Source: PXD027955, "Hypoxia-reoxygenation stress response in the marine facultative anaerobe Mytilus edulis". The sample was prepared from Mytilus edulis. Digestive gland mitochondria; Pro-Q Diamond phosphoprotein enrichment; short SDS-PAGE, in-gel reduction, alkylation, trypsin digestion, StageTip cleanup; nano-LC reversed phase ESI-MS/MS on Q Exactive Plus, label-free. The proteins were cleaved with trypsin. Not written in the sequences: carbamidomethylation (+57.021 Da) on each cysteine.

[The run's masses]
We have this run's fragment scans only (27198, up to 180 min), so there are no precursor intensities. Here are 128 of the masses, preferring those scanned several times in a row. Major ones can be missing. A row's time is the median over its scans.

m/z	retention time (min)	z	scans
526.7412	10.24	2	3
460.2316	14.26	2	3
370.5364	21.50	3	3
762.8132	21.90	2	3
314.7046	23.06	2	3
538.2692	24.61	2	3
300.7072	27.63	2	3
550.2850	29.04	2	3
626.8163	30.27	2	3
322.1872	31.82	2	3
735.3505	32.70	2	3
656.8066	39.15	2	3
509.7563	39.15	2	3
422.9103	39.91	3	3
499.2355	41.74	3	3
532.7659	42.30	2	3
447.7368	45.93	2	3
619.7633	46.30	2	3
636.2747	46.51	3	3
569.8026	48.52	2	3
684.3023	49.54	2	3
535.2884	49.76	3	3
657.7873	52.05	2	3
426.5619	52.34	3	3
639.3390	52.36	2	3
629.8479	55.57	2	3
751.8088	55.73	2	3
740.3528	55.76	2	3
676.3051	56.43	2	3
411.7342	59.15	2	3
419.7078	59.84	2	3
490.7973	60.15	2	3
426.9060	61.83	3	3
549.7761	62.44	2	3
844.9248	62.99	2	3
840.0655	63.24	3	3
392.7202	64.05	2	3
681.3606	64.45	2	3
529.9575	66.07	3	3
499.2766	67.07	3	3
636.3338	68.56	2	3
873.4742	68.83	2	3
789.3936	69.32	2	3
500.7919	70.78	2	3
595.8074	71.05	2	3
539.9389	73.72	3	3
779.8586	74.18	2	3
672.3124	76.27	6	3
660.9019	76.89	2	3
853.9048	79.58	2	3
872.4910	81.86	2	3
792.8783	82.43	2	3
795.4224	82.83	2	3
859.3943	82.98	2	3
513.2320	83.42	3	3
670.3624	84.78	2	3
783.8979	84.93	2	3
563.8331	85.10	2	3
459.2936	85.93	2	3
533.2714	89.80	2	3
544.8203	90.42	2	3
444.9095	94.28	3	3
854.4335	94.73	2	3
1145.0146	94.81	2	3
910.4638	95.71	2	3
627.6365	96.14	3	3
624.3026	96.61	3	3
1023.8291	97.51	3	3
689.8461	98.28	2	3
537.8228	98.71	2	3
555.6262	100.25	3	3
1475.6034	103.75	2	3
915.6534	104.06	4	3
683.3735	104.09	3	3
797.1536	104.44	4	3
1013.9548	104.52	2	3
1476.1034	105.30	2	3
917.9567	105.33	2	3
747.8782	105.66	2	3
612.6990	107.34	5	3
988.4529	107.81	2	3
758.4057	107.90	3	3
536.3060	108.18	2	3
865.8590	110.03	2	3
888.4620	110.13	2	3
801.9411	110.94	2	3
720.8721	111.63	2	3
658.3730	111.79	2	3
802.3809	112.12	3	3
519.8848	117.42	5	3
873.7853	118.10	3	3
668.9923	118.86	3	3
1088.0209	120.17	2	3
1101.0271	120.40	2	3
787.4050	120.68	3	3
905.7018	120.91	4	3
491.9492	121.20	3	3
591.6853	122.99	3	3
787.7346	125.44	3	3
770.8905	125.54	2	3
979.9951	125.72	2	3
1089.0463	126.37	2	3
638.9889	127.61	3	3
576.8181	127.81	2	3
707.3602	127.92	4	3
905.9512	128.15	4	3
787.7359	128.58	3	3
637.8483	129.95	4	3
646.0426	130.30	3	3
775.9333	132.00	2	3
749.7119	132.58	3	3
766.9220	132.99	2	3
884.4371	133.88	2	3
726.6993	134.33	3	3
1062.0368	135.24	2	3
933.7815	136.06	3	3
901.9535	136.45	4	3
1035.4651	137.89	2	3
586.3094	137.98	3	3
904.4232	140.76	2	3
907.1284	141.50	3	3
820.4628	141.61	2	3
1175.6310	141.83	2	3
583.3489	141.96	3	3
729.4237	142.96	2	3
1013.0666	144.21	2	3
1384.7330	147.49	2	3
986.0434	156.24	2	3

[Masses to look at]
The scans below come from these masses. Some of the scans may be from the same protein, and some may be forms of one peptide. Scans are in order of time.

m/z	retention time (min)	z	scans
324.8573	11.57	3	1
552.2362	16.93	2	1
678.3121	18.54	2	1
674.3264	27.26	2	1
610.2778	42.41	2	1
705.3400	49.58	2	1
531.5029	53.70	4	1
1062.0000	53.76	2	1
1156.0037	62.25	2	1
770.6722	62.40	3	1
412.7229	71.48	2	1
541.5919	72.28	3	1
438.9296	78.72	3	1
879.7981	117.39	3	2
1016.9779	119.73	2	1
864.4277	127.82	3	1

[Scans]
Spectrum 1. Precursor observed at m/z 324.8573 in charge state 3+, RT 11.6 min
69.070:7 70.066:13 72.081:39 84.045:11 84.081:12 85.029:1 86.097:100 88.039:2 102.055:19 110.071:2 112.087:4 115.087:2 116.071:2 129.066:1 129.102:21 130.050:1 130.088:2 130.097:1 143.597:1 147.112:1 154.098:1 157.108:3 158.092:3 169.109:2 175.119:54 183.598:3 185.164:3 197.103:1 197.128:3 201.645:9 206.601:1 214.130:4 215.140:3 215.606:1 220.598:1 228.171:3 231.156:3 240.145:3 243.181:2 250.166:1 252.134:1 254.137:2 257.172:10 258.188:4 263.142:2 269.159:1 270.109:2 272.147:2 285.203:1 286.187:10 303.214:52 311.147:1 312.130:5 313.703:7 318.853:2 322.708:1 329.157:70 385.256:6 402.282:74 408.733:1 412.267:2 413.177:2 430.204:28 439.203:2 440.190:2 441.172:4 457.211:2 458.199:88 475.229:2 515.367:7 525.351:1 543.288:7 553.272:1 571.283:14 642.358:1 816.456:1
Proposed sequence: RGDEIVKR
Assignment confidence: very strong
From: Small ribosomal subunit protein uS5m (MEDL_46201, A0A8S3TQ55)
What each peak is:
  72.081 imm. V
  84.045 imm. E-H2O
  84.081 imm. K-NH3
  86.097 imm. L/I
  88.039 imm. D
  102.055 imm. E
  112.087 imm. R-NH3
  143.597 y2-NH3++
  157.108 y1-H2O
  158.092 y1-NH3
  175.119 y1
  197.103 b2-NH3
  201.645 y3++
  214.130 b2
  220.598 b4-H2O++
  228.171 internal VK
  258.188 y4++
  285.203 y2-H2O
  286.187 y2-NH3
  303.214 y2
  311.147 b3-H2O
  312.130 b3-NH3
  313.703 y5-H2O++
  318.853 parent-H2O+++
  322.708 y5++
  329.157 b3
  385.256 y3-NH3
  402.282 y3
  408.733 y7++
  430.204 a4
  440.190 b4-H2O
  441.172 b4-NH3
  458.199 b4
  515.367 y4
  543.288 a5
  553.272 b5-H2O
  571.283 b5
  816.456 y7

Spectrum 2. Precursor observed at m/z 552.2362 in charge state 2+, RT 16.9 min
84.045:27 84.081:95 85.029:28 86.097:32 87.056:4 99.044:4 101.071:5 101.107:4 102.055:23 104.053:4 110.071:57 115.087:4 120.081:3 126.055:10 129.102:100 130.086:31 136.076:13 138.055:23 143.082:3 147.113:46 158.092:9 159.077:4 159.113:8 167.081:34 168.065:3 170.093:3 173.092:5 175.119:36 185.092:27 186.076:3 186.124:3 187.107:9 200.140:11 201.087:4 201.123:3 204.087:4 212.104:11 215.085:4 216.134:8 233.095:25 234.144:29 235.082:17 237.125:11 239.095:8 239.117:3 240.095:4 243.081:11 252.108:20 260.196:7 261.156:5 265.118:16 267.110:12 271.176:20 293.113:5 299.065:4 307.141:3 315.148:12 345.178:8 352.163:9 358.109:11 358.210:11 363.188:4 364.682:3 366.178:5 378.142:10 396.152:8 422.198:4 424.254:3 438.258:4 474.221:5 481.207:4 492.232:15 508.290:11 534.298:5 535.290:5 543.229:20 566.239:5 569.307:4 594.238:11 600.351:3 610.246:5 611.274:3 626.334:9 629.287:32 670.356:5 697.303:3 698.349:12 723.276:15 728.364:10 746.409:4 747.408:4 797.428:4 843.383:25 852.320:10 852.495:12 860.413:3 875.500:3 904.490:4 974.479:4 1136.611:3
Proposed sequence: EMDVHEESK
Assignment confidence: very strong
From: Phosphatase and actin regulator (MEDL_6413, A0A8S3Q2Z7)
What each peak is:
  84.045 imm. E-H2O
  84.081 imm. K-NH3
  101.107 imm. K
  102.055 a1
  104.053 imm. M
  110.071 imm. H
  129.102 y1-H2O
  130.086 y1-NH3
  147.113 y1
  216.134 y2-H2O
  233.095 a2
  234.144 y2
  243.081 b2-H2O
  315.148 y5++
  345.178 y3-H2O
  352.163 internal DVH
  358.109 b3-H2O
  363.188 y3
  364.682 y6++
  366.178 internal VHE
  378.142 internal HEE-H2O
  396.152 internal HEE
  422.198 y7++
  474.221 y4-H2O
  481.207 internal DVHE
  492.232 y4
  543.229 parent-H2O++
  594.238 b5-H2O
  611.274 y5-H2O
  629.287 y5
  723.276 b6-H2O
  728.364 y6
  843.383 y7
  852.320 b7-H2O

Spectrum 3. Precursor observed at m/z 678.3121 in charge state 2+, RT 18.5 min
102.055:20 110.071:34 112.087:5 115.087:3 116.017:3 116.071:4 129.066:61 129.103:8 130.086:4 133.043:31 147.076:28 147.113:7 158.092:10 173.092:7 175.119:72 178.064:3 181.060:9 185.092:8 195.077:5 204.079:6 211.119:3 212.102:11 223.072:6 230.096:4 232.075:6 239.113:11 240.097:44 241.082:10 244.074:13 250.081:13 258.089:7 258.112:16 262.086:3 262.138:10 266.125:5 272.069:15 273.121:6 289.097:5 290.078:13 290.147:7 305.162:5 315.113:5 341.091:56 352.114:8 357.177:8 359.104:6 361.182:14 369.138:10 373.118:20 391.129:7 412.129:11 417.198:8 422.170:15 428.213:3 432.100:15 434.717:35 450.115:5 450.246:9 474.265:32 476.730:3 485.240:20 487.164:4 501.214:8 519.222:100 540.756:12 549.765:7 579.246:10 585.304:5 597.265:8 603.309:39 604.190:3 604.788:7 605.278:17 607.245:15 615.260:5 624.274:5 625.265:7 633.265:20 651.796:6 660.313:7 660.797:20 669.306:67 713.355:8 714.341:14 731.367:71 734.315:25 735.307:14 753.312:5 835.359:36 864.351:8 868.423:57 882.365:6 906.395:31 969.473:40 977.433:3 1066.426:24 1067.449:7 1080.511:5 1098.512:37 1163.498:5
Proposed sequence: EQETHQELADR
Assignment confidence: very strong
From: Small ribosomal subunit protein uS5m (MEDL_46201, A0A8S3TQ55)
What each peak is:
  102.055 a1
  110.071 imm. H
  112.087 imm. R-NH3
  158.092 y1-NH3
  175.119 y1
  211.119 internal TH-CO
  239.113 internal TH
  240.097 b2-H2O
  241.082 b2-NH3
  258.112 b2
  266.125 internal HQ
  273.121 y2-NH3
  290.147 y2
  357.177 y6-H2O++
  361.182 y3
  369.138 b3-H2O
  434.717 y7++
  474.265 y4
  476.730 y8-NH3++
  485.240 y8++
  540.756 y9-H2O++
  549.765 y9++
  585.304 y5-H2O
  597.265 a5
  603.309 y5
  604.788 y10-H2O++
  605.278 y10-NH3++
  607.245 b5-H2O
  625.265 b5
  669.306 parent-H2O++
  713.355 y6-H2O
  714.341 y6-NH3
  731.367 y6
  735.307 b6-H2O
  753.312 b6
  864.351 b7-H2O
  868.423 y7
  882.365 b7
  969.473 y8
  977.433 b8-H2O
  1080.511 y9-H2O
  1098.512 y9
  1163.498 b10-H2O

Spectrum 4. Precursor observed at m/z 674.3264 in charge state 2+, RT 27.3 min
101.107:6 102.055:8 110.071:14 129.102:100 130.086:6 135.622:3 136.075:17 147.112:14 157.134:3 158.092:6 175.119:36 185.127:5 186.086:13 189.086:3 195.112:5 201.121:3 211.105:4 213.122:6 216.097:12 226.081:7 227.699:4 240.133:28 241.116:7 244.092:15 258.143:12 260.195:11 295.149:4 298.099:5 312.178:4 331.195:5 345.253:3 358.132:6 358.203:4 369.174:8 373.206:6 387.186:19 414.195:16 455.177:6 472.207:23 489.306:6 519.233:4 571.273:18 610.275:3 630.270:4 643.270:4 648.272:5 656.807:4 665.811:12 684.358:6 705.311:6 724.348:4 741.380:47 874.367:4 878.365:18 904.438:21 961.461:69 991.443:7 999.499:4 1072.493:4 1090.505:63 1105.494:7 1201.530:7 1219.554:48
Proposed sequence: KEEGYGLVCHR
Assignment confidence: very strong
From: Small ribosomal subunit protein uS5m (MEDL_46201, A0A8S3TQ55)
What each peak is:
  101.107 a1
  102.055 imm. E
  110.071 imm. H
  136.075 imm. Y
  158.092 y1-NH3
  175.119 y1
  240.133 b2-H2O
  241.116 b2-NH3
  258.143 b2
  295.149 y2-NH3
  312.178 y2
  369.174 b3-H2O
  387.186 b3
  455.177 y3-NH3
  472.207 y3
  571.273 y4
  610.275 y10++
  665.811 parent-NH3++
  684.358 y5
  724.348 y6-NH3
  741.380 y6
  904.438 y7
  961.461 y8
  1072.493 y9-H2O
  1090.505 y9
  1201.530 y10-H2O
  1219.554 y10

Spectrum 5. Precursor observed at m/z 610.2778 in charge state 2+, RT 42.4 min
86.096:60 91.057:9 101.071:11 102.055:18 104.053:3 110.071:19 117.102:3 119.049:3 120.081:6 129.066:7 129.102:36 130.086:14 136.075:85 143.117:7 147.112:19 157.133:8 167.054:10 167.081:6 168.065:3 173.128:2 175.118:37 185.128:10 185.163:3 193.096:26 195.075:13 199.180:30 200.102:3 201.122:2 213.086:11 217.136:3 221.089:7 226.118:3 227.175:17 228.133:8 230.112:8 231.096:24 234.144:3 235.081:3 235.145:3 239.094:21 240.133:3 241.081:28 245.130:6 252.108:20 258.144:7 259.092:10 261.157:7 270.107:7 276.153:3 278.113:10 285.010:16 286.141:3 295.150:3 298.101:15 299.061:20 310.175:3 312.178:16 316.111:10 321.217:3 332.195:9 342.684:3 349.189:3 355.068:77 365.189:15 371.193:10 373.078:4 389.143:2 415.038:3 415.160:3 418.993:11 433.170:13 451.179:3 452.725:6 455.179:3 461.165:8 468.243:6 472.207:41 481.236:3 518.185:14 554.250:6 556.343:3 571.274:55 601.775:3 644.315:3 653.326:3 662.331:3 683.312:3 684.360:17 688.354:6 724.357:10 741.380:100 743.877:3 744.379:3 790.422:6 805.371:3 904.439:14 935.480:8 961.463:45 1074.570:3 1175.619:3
Compared with scan 4, this peptide measures about 128.10 Da lighter. The peaks in common include scan 4's y1, y2, y3, y4, y5, y6, y7 and y8. Shifted by that mass: that scan's b3 to 259.092 (b2 here).
Proposed sequence: EEGYGLVCHR
Assignment confidence: very strong
From: Small ribosomal subunit protein uS5m (MEDL_46201, A0A8S3TQ55)
What each peak is:
  86.096 imm. L/I
  102.055 a1
  110.071 imm. H
  136.075 imm. Y
  175.118 y1
  193.096 internal GY-CO
  221.089 internal GY
  231.096 a2
  241.081 b2-H2O
  259.092 b2
  278.113 internal GYG
  295.150 y2-NH3
  298.101 b3-H2O
  312.178 y2
  316.111 b3
  342.684 y5++
  371.193 y6++
  452.725 y7++
  455.179 y3-NH3
  461.165 b4-H2O
  472.207 y3
  481.236 y8++
  518.185 b5-H2O
  554.250 y4-NH3
  571.274 y4
  684.360 y5
  724.357 y6-NH3
  741.380 y6
  904.439 y7
  961.463 y8

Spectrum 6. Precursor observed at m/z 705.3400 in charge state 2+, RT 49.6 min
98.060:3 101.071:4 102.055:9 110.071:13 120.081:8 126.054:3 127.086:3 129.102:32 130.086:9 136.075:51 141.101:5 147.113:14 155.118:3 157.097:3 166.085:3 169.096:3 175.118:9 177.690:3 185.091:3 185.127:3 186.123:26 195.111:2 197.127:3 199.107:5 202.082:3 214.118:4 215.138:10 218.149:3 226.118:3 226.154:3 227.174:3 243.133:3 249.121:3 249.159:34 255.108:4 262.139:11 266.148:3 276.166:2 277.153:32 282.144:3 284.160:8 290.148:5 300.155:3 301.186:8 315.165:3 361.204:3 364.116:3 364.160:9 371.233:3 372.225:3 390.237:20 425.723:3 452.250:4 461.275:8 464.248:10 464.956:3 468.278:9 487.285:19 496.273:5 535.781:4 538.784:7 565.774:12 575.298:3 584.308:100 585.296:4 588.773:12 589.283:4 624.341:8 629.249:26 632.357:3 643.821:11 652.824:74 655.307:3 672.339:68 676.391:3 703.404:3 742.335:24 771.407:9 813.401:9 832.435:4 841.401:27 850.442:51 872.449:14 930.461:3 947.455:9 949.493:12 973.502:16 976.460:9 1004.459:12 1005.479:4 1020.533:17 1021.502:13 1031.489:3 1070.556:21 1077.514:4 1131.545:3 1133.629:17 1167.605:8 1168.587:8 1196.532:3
Proposed sequence: NVTM[+15.9949]DEAATVVDK selected as M+1
Assignment confidence: strong
From: Mitochondrial inner membrane protease ATP23 (MEDL_23764, A0A8S3RN14)
What each peak is:
  102.055 imm. E
  129.102 y1-H2O
  130.086 y1-NH3
  147.113 y1
  186.123 a2
  214.118 b2
  262.139 y2
  315.165 b3
  361.204 y3
  632.357 y6
  703.404 y7
  832.435 y8
  947.455 y9
  1131.545 y11-CH4SO

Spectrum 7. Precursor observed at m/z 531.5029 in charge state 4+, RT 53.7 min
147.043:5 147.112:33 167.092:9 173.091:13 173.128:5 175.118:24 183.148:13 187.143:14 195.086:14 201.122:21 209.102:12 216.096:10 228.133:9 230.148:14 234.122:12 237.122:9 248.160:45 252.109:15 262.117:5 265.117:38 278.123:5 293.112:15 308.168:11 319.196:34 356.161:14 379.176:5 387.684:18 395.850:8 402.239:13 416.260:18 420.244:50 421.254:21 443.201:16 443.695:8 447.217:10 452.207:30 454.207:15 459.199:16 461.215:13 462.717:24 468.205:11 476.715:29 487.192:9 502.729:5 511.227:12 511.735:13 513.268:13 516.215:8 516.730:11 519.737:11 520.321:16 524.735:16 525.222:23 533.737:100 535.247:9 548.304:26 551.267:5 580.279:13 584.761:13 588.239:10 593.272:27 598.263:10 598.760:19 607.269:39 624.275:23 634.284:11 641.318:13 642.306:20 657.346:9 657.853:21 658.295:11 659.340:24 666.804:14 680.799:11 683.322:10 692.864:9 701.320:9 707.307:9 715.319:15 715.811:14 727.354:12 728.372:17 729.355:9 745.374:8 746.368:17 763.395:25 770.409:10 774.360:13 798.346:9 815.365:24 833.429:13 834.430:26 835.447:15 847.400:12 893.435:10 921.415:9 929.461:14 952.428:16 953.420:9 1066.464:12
Proposed sequence: YEGHTLNHNFFSQQTATK
Assignment confidence: very strong
From: Small ribosomal subunit protein uS5m (MEDL_46201, A0A8S3TQ55)
What each peak is:
  147.112 y1
  167.092 internal GH-CO
  173.091 internal TA
  195.086 internal GH
  216.096 internal SQ
  228.133 internal LN
  230.148 y2-H2O
  234.122 internal NF-CO
  248.160 y2
  252.109 internal NH
  262.117 internal NF
  265.117 a2
  293.112 b2
  319.196 y3
  356.161 b9+++
  420.244 y4
  447.217 y8-NH3++
  454.207 b11+++
  459.199 a4
  468.205 b8-NH3++
  476.715 b8++
  487.192 b4
  524.735 b9-H2O++
  525.222 b9-NH3++
  533.737 b9++
  548.304 y5
  588.239 b5
  598.263 b10-H2O++
  598.760 b10-NH3++
  607.269 b10++
  680.799 b11++
  701.320 b6
  715.319 b12-H2O++
  715.811 b12-NH3++
  745.374 y7-H2O
  746.368 y7-NH3
  763.395 y7
  798.346 b7-NH3
  815.365 b7
  893.435 y8-NH3
  952.428 b8
  1066.464 b9

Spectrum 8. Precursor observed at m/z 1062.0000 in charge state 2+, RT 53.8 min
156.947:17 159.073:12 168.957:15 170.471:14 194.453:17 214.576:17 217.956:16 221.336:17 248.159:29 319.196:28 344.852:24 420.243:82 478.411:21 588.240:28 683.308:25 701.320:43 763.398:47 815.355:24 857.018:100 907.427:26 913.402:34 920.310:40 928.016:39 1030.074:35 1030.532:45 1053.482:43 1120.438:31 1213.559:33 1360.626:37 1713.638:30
Same neutral mass as scan 7, at another charge and at about the same time. The peaks in common include scan 7's b5, b6, b7, y2, y3, y4 and y7.
Proposed sequence: YEGHTLNHNFFSQQTATK
Assignment confidence: strong
From: Small ribosomal subunit protein uS5m (MEDL_46201, A0A8S3TQ55)
What each peak is:
  248.159 y2
  319.196 y3
  420.243 y4
  588.240 b5
  683.308 b6-H2O
  701.320 b6
  763.398 y7
  815.355 b7
  907.427 y16-NH3++
  1053.482 parent-NH3++
  1213.559 b10
  1360.626 b11

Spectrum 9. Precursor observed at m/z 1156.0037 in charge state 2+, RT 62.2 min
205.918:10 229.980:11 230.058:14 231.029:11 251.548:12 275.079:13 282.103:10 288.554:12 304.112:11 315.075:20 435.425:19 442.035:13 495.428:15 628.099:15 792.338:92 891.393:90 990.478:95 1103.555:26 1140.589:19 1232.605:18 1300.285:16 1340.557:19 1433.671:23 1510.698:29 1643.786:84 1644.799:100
Proposed sequence: CNGGYDPNSNQIVVCQNNTR selected as M+1
Assignment confidence: strong
From: Mitochondrial inner membrane protease ATP23 (MEDL_23764, A0A8S3RN14)
What each peak is:
  275.079 b2
  315.075 b3-NH3
  792.338 y6
  990.478 y8
  1103.555 y9
  1643.786 y14
  1644.799 y14 M+1

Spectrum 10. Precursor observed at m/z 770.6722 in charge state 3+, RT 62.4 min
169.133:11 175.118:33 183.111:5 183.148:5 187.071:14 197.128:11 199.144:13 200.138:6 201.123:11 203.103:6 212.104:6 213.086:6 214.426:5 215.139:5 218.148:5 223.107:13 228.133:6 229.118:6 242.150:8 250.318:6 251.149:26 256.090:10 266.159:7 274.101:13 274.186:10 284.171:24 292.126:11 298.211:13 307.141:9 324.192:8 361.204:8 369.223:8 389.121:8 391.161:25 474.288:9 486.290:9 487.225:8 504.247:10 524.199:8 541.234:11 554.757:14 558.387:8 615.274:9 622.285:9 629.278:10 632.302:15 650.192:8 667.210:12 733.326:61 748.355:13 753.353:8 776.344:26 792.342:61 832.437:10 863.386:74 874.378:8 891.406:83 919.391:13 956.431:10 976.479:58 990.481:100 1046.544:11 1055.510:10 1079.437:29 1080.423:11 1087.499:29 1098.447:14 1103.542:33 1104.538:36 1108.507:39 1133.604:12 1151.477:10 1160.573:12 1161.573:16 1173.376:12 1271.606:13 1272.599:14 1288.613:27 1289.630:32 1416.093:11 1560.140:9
Proposed sequence: CNGGYDPNSNQIVVCQNNTR
Assignment confidence: strong
From: Mitochondrial inner membrane protease ATP23 (MEDL_23764, A0A8S3RN14)
What each peak is:
  175.118 y1
  389.121 b4
  487.225 y4-NH3
  504.247 y4
  541.234 internal PNSNQ
  615.274 y5-NH3
  632.302 y5
  650.192 b6-NH3
  667.210 b6
  792.342 y6
  874.378 y7-NH3
  891.406 y7
  990.481 y8
  1103.542 y9
  1104.538 y9 M+1

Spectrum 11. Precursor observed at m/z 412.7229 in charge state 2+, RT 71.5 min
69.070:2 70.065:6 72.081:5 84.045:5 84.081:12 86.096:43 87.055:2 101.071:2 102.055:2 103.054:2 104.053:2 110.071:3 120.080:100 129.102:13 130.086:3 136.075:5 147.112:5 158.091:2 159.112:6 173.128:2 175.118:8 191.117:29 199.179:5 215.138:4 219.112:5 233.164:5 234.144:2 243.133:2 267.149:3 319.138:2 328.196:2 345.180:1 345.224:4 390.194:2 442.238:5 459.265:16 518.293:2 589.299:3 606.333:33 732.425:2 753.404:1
Proposed sequence: AFFNGLR
Assignment confidence: very strong
From: Small ribosomal subunit protein uS5m (MEDL_46201, A0A8S3TQ55)
What each peak is:
  86.096 imm. L/I
  87.055 imm. N
  120.080 imm. F
  158.091 y1-NH3
  175.118 y1
  191.117 a2
  219.112 b2
  319.138 internal FNG
  328.196 y3-NH3
  345.224 y3
  442.238 y4-NH3
  459.265 y4
  606.333 y5
  753.404 y6

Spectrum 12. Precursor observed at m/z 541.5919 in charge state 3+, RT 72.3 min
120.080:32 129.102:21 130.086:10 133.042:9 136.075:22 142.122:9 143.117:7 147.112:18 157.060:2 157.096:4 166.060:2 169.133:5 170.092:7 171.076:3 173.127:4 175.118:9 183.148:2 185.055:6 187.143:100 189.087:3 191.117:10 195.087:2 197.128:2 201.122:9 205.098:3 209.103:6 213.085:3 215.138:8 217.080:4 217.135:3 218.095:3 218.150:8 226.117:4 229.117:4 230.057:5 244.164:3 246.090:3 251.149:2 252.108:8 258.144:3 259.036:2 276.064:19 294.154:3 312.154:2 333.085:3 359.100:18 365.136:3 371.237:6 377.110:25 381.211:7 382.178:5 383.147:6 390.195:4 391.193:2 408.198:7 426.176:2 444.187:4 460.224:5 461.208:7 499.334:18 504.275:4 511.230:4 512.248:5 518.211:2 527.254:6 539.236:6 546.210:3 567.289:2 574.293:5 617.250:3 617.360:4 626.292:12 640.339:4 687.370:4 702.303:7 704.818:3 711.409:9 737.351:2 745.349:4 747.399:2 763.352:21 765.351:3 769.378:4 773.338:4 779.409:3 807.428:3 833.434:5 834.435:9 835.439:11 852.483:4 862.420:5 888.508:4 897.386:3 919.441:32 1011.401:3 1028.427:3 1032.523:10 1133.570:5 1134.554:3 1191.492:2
Proposed sequence: TICDTIGVHNMYAK
Assignment confidence: very strong
From: Small ribosomal subunit protein uS5m (MEDL_46201, A0A8S3TQ55)
What each peak is:
  129.102 y1-H2O
  130.086 y1-NH3
  133.042 imm. C(cam)
  136.075 imm. Y
  147.112 y1
  187.143 a2
  197.128 b2-H2O
  201.122 y2-NH3
  215.138 b2
  218.150 y2
  294.154 internal GVH
  359.100 internal CDT-H2O
  377.110 internal CDT
  381.211 y3
  382.178 y6++
  383.147 internal HNM
  408.198 internal GVHN
  460.224 y8++
  512.248 y4
  546.210 internal HNMY
  567.289 y10++
  626.292 y5
  704.818 y12++
  763.352 y6
  862.420 y7
  919.441 y8
  1032.523 y9
  1133.570 y10
Probably mixed in: AFMDNCLEIHNEK/3 at m/z 540.91, with y3 390.195, y4 527.254, y5 640.339, y6 769.378

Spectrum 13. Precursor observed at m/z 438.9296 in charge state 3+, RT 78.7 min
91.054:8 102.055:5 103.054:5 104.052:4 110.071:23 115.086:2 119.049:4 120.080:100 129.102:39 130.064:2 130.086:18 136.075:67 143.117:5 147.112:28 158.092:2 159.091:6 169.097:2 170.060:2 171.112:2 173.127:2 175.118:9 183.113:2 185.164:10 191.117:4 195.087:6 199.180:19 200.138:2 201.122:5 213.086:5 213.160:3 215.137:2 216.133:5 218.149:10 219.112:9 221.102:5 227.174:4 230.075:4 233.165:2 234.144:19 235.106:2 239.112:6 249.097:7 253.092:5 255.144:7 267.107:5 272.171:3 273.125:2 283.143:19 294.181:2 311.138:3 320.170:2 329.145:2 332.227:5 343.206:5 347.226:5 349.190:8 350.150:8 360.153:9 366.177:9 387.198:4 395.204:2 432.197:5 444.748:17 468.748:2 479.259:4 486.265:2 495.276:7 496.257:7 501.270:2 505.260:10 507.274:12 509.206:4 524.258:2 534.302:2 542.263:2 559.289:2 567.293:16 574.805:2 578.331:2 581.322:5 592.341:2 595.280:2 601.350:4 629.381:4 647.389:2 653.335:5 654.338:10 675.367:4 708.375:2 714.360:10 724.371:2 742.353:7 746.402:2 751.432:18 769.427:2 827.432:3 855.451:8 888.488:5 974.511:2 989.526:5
Proposed sequence: ILVTHGISFLSK
Assignment confidence: very strong
From: ABCC1 (MEDL_68229, A0A8S3VJK1)
What each peak is:
  110.071 imm. H
  120.080 imm. F
  129.102 y1-H2O
  130.086 y1-NH3
  147.112 y1
  199.180 a2
  216.133 y2-H2O
  227.174 b2
  234.144 y2
  347.226 y3
  395.204 internal VTHG
  444.748 y8++
  486.265 y9-H2O++
  495.276 y9++
  581.322 y5
  592.341 y11-H2O++
  601.350 y11++
  751.432 y7
  888.488 y8
  989.526 y9

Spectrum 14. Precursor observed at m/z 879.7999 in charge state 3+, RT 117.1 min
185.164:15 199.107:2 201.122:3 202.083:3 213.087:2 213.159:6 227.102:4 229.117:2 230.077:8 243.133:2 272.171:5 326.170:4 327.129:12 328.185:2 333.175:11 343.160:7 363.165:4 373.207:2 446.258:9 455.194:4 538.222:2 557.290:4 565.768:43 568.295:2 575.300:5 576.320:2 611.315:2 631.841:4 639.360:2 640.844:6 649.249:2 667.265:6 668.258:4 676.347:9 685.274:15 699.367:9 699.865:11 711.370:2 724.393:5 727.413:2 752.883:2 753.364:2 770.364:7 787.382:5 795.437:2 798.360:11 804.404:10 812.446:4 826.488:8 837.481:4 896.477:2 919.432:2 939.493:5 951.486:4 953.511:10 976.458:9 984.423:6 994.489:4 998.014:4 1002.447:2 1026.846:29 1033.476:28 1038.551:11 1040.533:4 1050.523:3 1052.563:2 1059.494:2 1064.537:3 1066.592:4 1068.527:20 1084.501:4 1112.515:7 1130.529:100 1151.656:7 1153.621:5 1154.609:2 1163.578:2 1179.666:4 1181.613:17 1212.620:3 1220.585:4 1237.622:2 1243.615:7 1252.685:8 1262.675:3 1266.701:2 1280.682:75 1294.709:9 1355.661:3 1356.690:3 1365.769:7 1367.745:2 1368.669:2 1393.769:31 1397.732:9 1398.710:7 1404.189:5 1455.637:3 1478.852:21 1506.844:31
Proposed sequence: VLDGTALRPDLEILPGGDQTEIGEK selected as M+1
Assignment confidence: very strong
From: ABCC1 (MEDL_68229, A0A8S3VJK1)
What each peak is:
  185.164 a2
  201.122 internal LD-CO
  213.087 internal PD
  213.159 b2
  229.117 internal LD
  230.077 internal GGD
  243.133 internal LE
  326.170 internal PDL
  327.129 internal PGGD
  328.185 b3
  333.175 y3
  446.258 y4
  557.290 b6
  565.768 y11++
  568.295 internal PDLEI
  575.300 y5
  576.320 b11++
  631.841 b12-H2O++
  640.844 b12++
  676.347 y6
  787.382 y7-NH3
  804.404 y7
  919.432 y8
  976.458 y9
  1033.476 y10
  1038.551 b10
  1040.533 y19++
  1112.515 y11-H2O
  1130.529 y11
  1212.620 y23++
  1243.615 y12
  1252.685 a12
  1262.675 b12-H2O
  1280.682 b12
  1356.690 y13
  1365.769 a13
  1393.769 b13
  1478.852 a14
  1506.844 b14

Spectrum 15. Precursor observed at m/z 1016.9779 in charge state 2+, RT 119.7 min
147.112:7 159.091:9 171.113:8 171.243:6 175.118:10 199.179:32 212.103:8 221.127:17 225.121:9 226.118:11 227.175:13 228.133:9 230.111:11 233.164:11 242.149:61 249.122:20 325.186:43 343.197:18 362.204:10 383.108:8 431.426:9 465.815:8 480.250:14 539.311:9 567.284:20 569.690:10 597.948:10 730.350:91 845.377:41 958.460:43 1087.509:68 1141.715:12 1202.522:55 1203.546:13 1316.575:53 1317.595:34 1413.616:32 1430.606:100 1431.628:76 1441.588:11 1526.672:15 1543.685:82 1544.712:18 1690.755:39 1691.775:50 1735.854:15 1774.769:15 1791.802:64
Proposed sequence: IQTFLNNDELDYSAFSR
Assignment confidence: very strong
From: ABCC1 (MEDL_68229, A0A8S3VJK1)
What each peak is:
  175.118 y1
  212.103 internal QT-H2O
  221.127 internal TF-CO
  225.121 b2-NH3
  228.133 internal LN
  230.111 internal QT
  242.149 b2
  249.122 internal TF
  325.186 b3-H2O
  343.197 b3
  362.204 internal TFL
  480.250 y4
  567.284 y5
  730.350 y6
  845.377 y7
  958.460 y8
  1087.509 y9
  1202.522 y10
  1316.575 y11
  1413.616 y12-NH3
  1430.606 y12
  1526.672 y13-NH3
  1543.685 y13
  1690.755 y14
  1774.769 y15-NH3
  1791.802 y15

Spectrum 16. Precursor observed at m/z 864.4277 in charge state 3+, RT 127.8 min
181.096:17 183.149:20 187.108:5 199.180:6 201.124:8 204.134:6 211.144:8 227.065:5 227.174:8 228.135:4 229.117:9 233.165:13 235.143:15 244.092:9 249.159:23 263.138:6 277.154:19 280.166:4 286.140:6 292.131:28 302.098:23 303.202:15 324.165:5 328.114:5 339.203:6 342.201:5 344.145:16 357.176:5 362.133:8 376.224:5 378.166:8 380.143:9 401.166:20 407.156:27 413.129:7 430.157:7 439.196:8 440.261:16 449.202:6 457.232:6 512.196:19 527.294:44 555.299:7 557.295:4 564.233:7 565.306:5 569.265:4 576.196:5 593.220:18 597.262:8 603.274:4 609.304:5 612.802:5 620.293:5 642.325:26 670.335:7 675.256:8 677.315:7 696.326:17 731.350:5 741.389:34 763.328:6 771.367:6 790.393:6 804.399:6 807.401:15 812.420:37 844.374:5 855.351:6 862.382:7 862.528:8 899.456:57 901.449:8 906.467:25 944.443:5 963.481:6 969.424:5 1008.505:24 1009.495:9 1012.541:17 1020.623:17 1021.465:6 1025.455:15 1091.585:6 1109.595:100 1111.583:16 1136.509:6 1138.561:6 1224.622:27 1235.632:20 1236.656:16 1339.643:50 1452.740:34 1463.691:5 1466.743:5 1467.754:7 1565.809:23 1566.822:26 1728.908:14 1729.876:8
Proposed sequence: AVYQDADVYLLDDPLSAVDSHVGK selected as M+1
Assignment confidence: very strong
From: ABCC1 (MEDL_68229, A0A8S3VJK1)
What each peak is:
  183.149 internal PL-CO
  187.108 y2-NH3
  199.180 internal LL-CO
  201.124 internal LS
  204.134 y2
  211.144 internal PL
  227.174 internal LL
  229.117 internal LD
  235.143 internal VY-CO
  244.092 internal QD
  249.159 internal YL-CO
  263.138 internal VY
  277.154 internal YL
  286.140 internal ADV
  292.131 internal YQ
  302.098 internal DAD
  303.202 y3
  324.165 internal SHV
  328.114 internal DDP
  342.201 internal LLD
  344.145 internal LDD
  376.224 internal VYL
  378.166 internal DVY
  401.166 internal DADV
  407.156 internal YQD
  430.157 internal QDAD
  439.196 internal VDSH
  440.261 y4
  449.202 internal ADVY
  457.232 internal LLDD
  527.294 y5
  555.299 y11++
  642.325 y6
  670.335 y13++
  741.389 y7
  763.328 b7
  812.420 y8
  844.374 b8-H2O
  862.382 b8
  899.456 y9
  963.481 y18-NH3++
  1012.541 y10
  1025.455 b9
  1091.585 y11-H2O
  1109.595 y11
  1138.561 b10
  1224.622 y12
  1339.643 y13
  1452.740 y14
  1463.691 b13-H2O
  1565.809 y15
  1566.822 y15 M+1
  1728.908 y16

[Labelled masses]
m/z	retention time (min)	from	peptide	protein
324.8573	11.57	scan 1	RGDEIVKR	Small ribosomal subunit protein uS5m (A0A8S3TQ55)
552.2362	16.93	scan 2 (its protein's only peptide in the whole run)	EMDVHEESK	Phosphatase and actin regulator (A0A8S3Q2Z7) (rests on one peptide)
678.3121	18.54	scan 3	EQETHQELADR	Small ribosomal subunit protein uS5m (A0A8S3TQ55)
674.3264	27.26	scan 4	KEEGYGLVCHR	Small ribosomal subunit protein uS5m (A0A8S3TQ55)
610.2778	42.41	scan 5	EEGYGLVCHR	Small ribosomal subunit protein uS5m (A0A8S3TQ55)
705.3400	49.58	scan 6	NVTM[+15.9949]DEAATVVDK selected as M+1	Mitochondrial inner membrane protease ATP23 (A0A8S3RN14)
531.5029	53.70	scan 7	YEGHTLNHNFFSQQTATK	Small ribosomal subunit protein uS5m (A0A8S3TQ55)
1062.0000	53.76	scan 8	YEGHTLNHNFFSQQTATK	Small ribosomal subunit protein uS5m (A0A8S3TQ55)
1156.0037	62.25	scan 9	CNGGYDPNSNQIVVCQNNTR selected as M+1	Mitochondrial inner membrane protease ATP23 (A0A8S3RN14)
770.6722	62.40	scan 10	CNGGYDPNSNQIVVCQNNTR	Mitochondrial inner membrane protease ATP23 (A0A8S3RN14)
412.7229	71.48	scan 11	AFFNGLR	Small ribosomal subunit protein uS5m (A0A8S3TQ55)
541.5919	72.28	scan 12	TICDTIGVHNMYAK	Small ribosomal subunit protein uS5m (A0A8S3TQ55)
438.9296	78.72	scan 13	ILVTHGISFLSK	ABCC1 (A0A8S3VJK1)
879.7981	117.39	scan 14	VLDGTALRPDLEILPGGDQTEIGEK selected as M+1	ABCC1 (A0A8S3VJK1)
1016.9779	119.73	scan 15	IQTFLNNDELDYSAFSR	ABCC1 (A0A8S3VJK1)
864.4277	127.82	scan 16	AVYQDADVYLLDDPLSAVDSHVGK selected as M+1	ABCC1 (A0A8S3VJK1)

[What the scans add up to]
- Scans 1, 3, 4, 5, 7, 8, 11 and 12: 7 peptides of Small ribosomal subunit protein uS5m (MEDL_46201, A0A8S3TQ55). These scans cover residues 104-111, 237-254, 260-270, 274-287 and 301-318 of its 420 residues.
- Scans 6, 9 and 10: 2 peptides of Mitochondrial inner membrane protease ATP23 (MEDL_23764, A0A8S3RN14). These scans cover residues 117-136 and 218-230 of its 270 residues.
- Scans 13, 14, 15 and 16: 4 peptides of ABCC1 (MEDL_68229, A0A8S3VJK1). These scans cover residues 595-611, 689-713, 730-753 and 772-783 of its 1197 residues.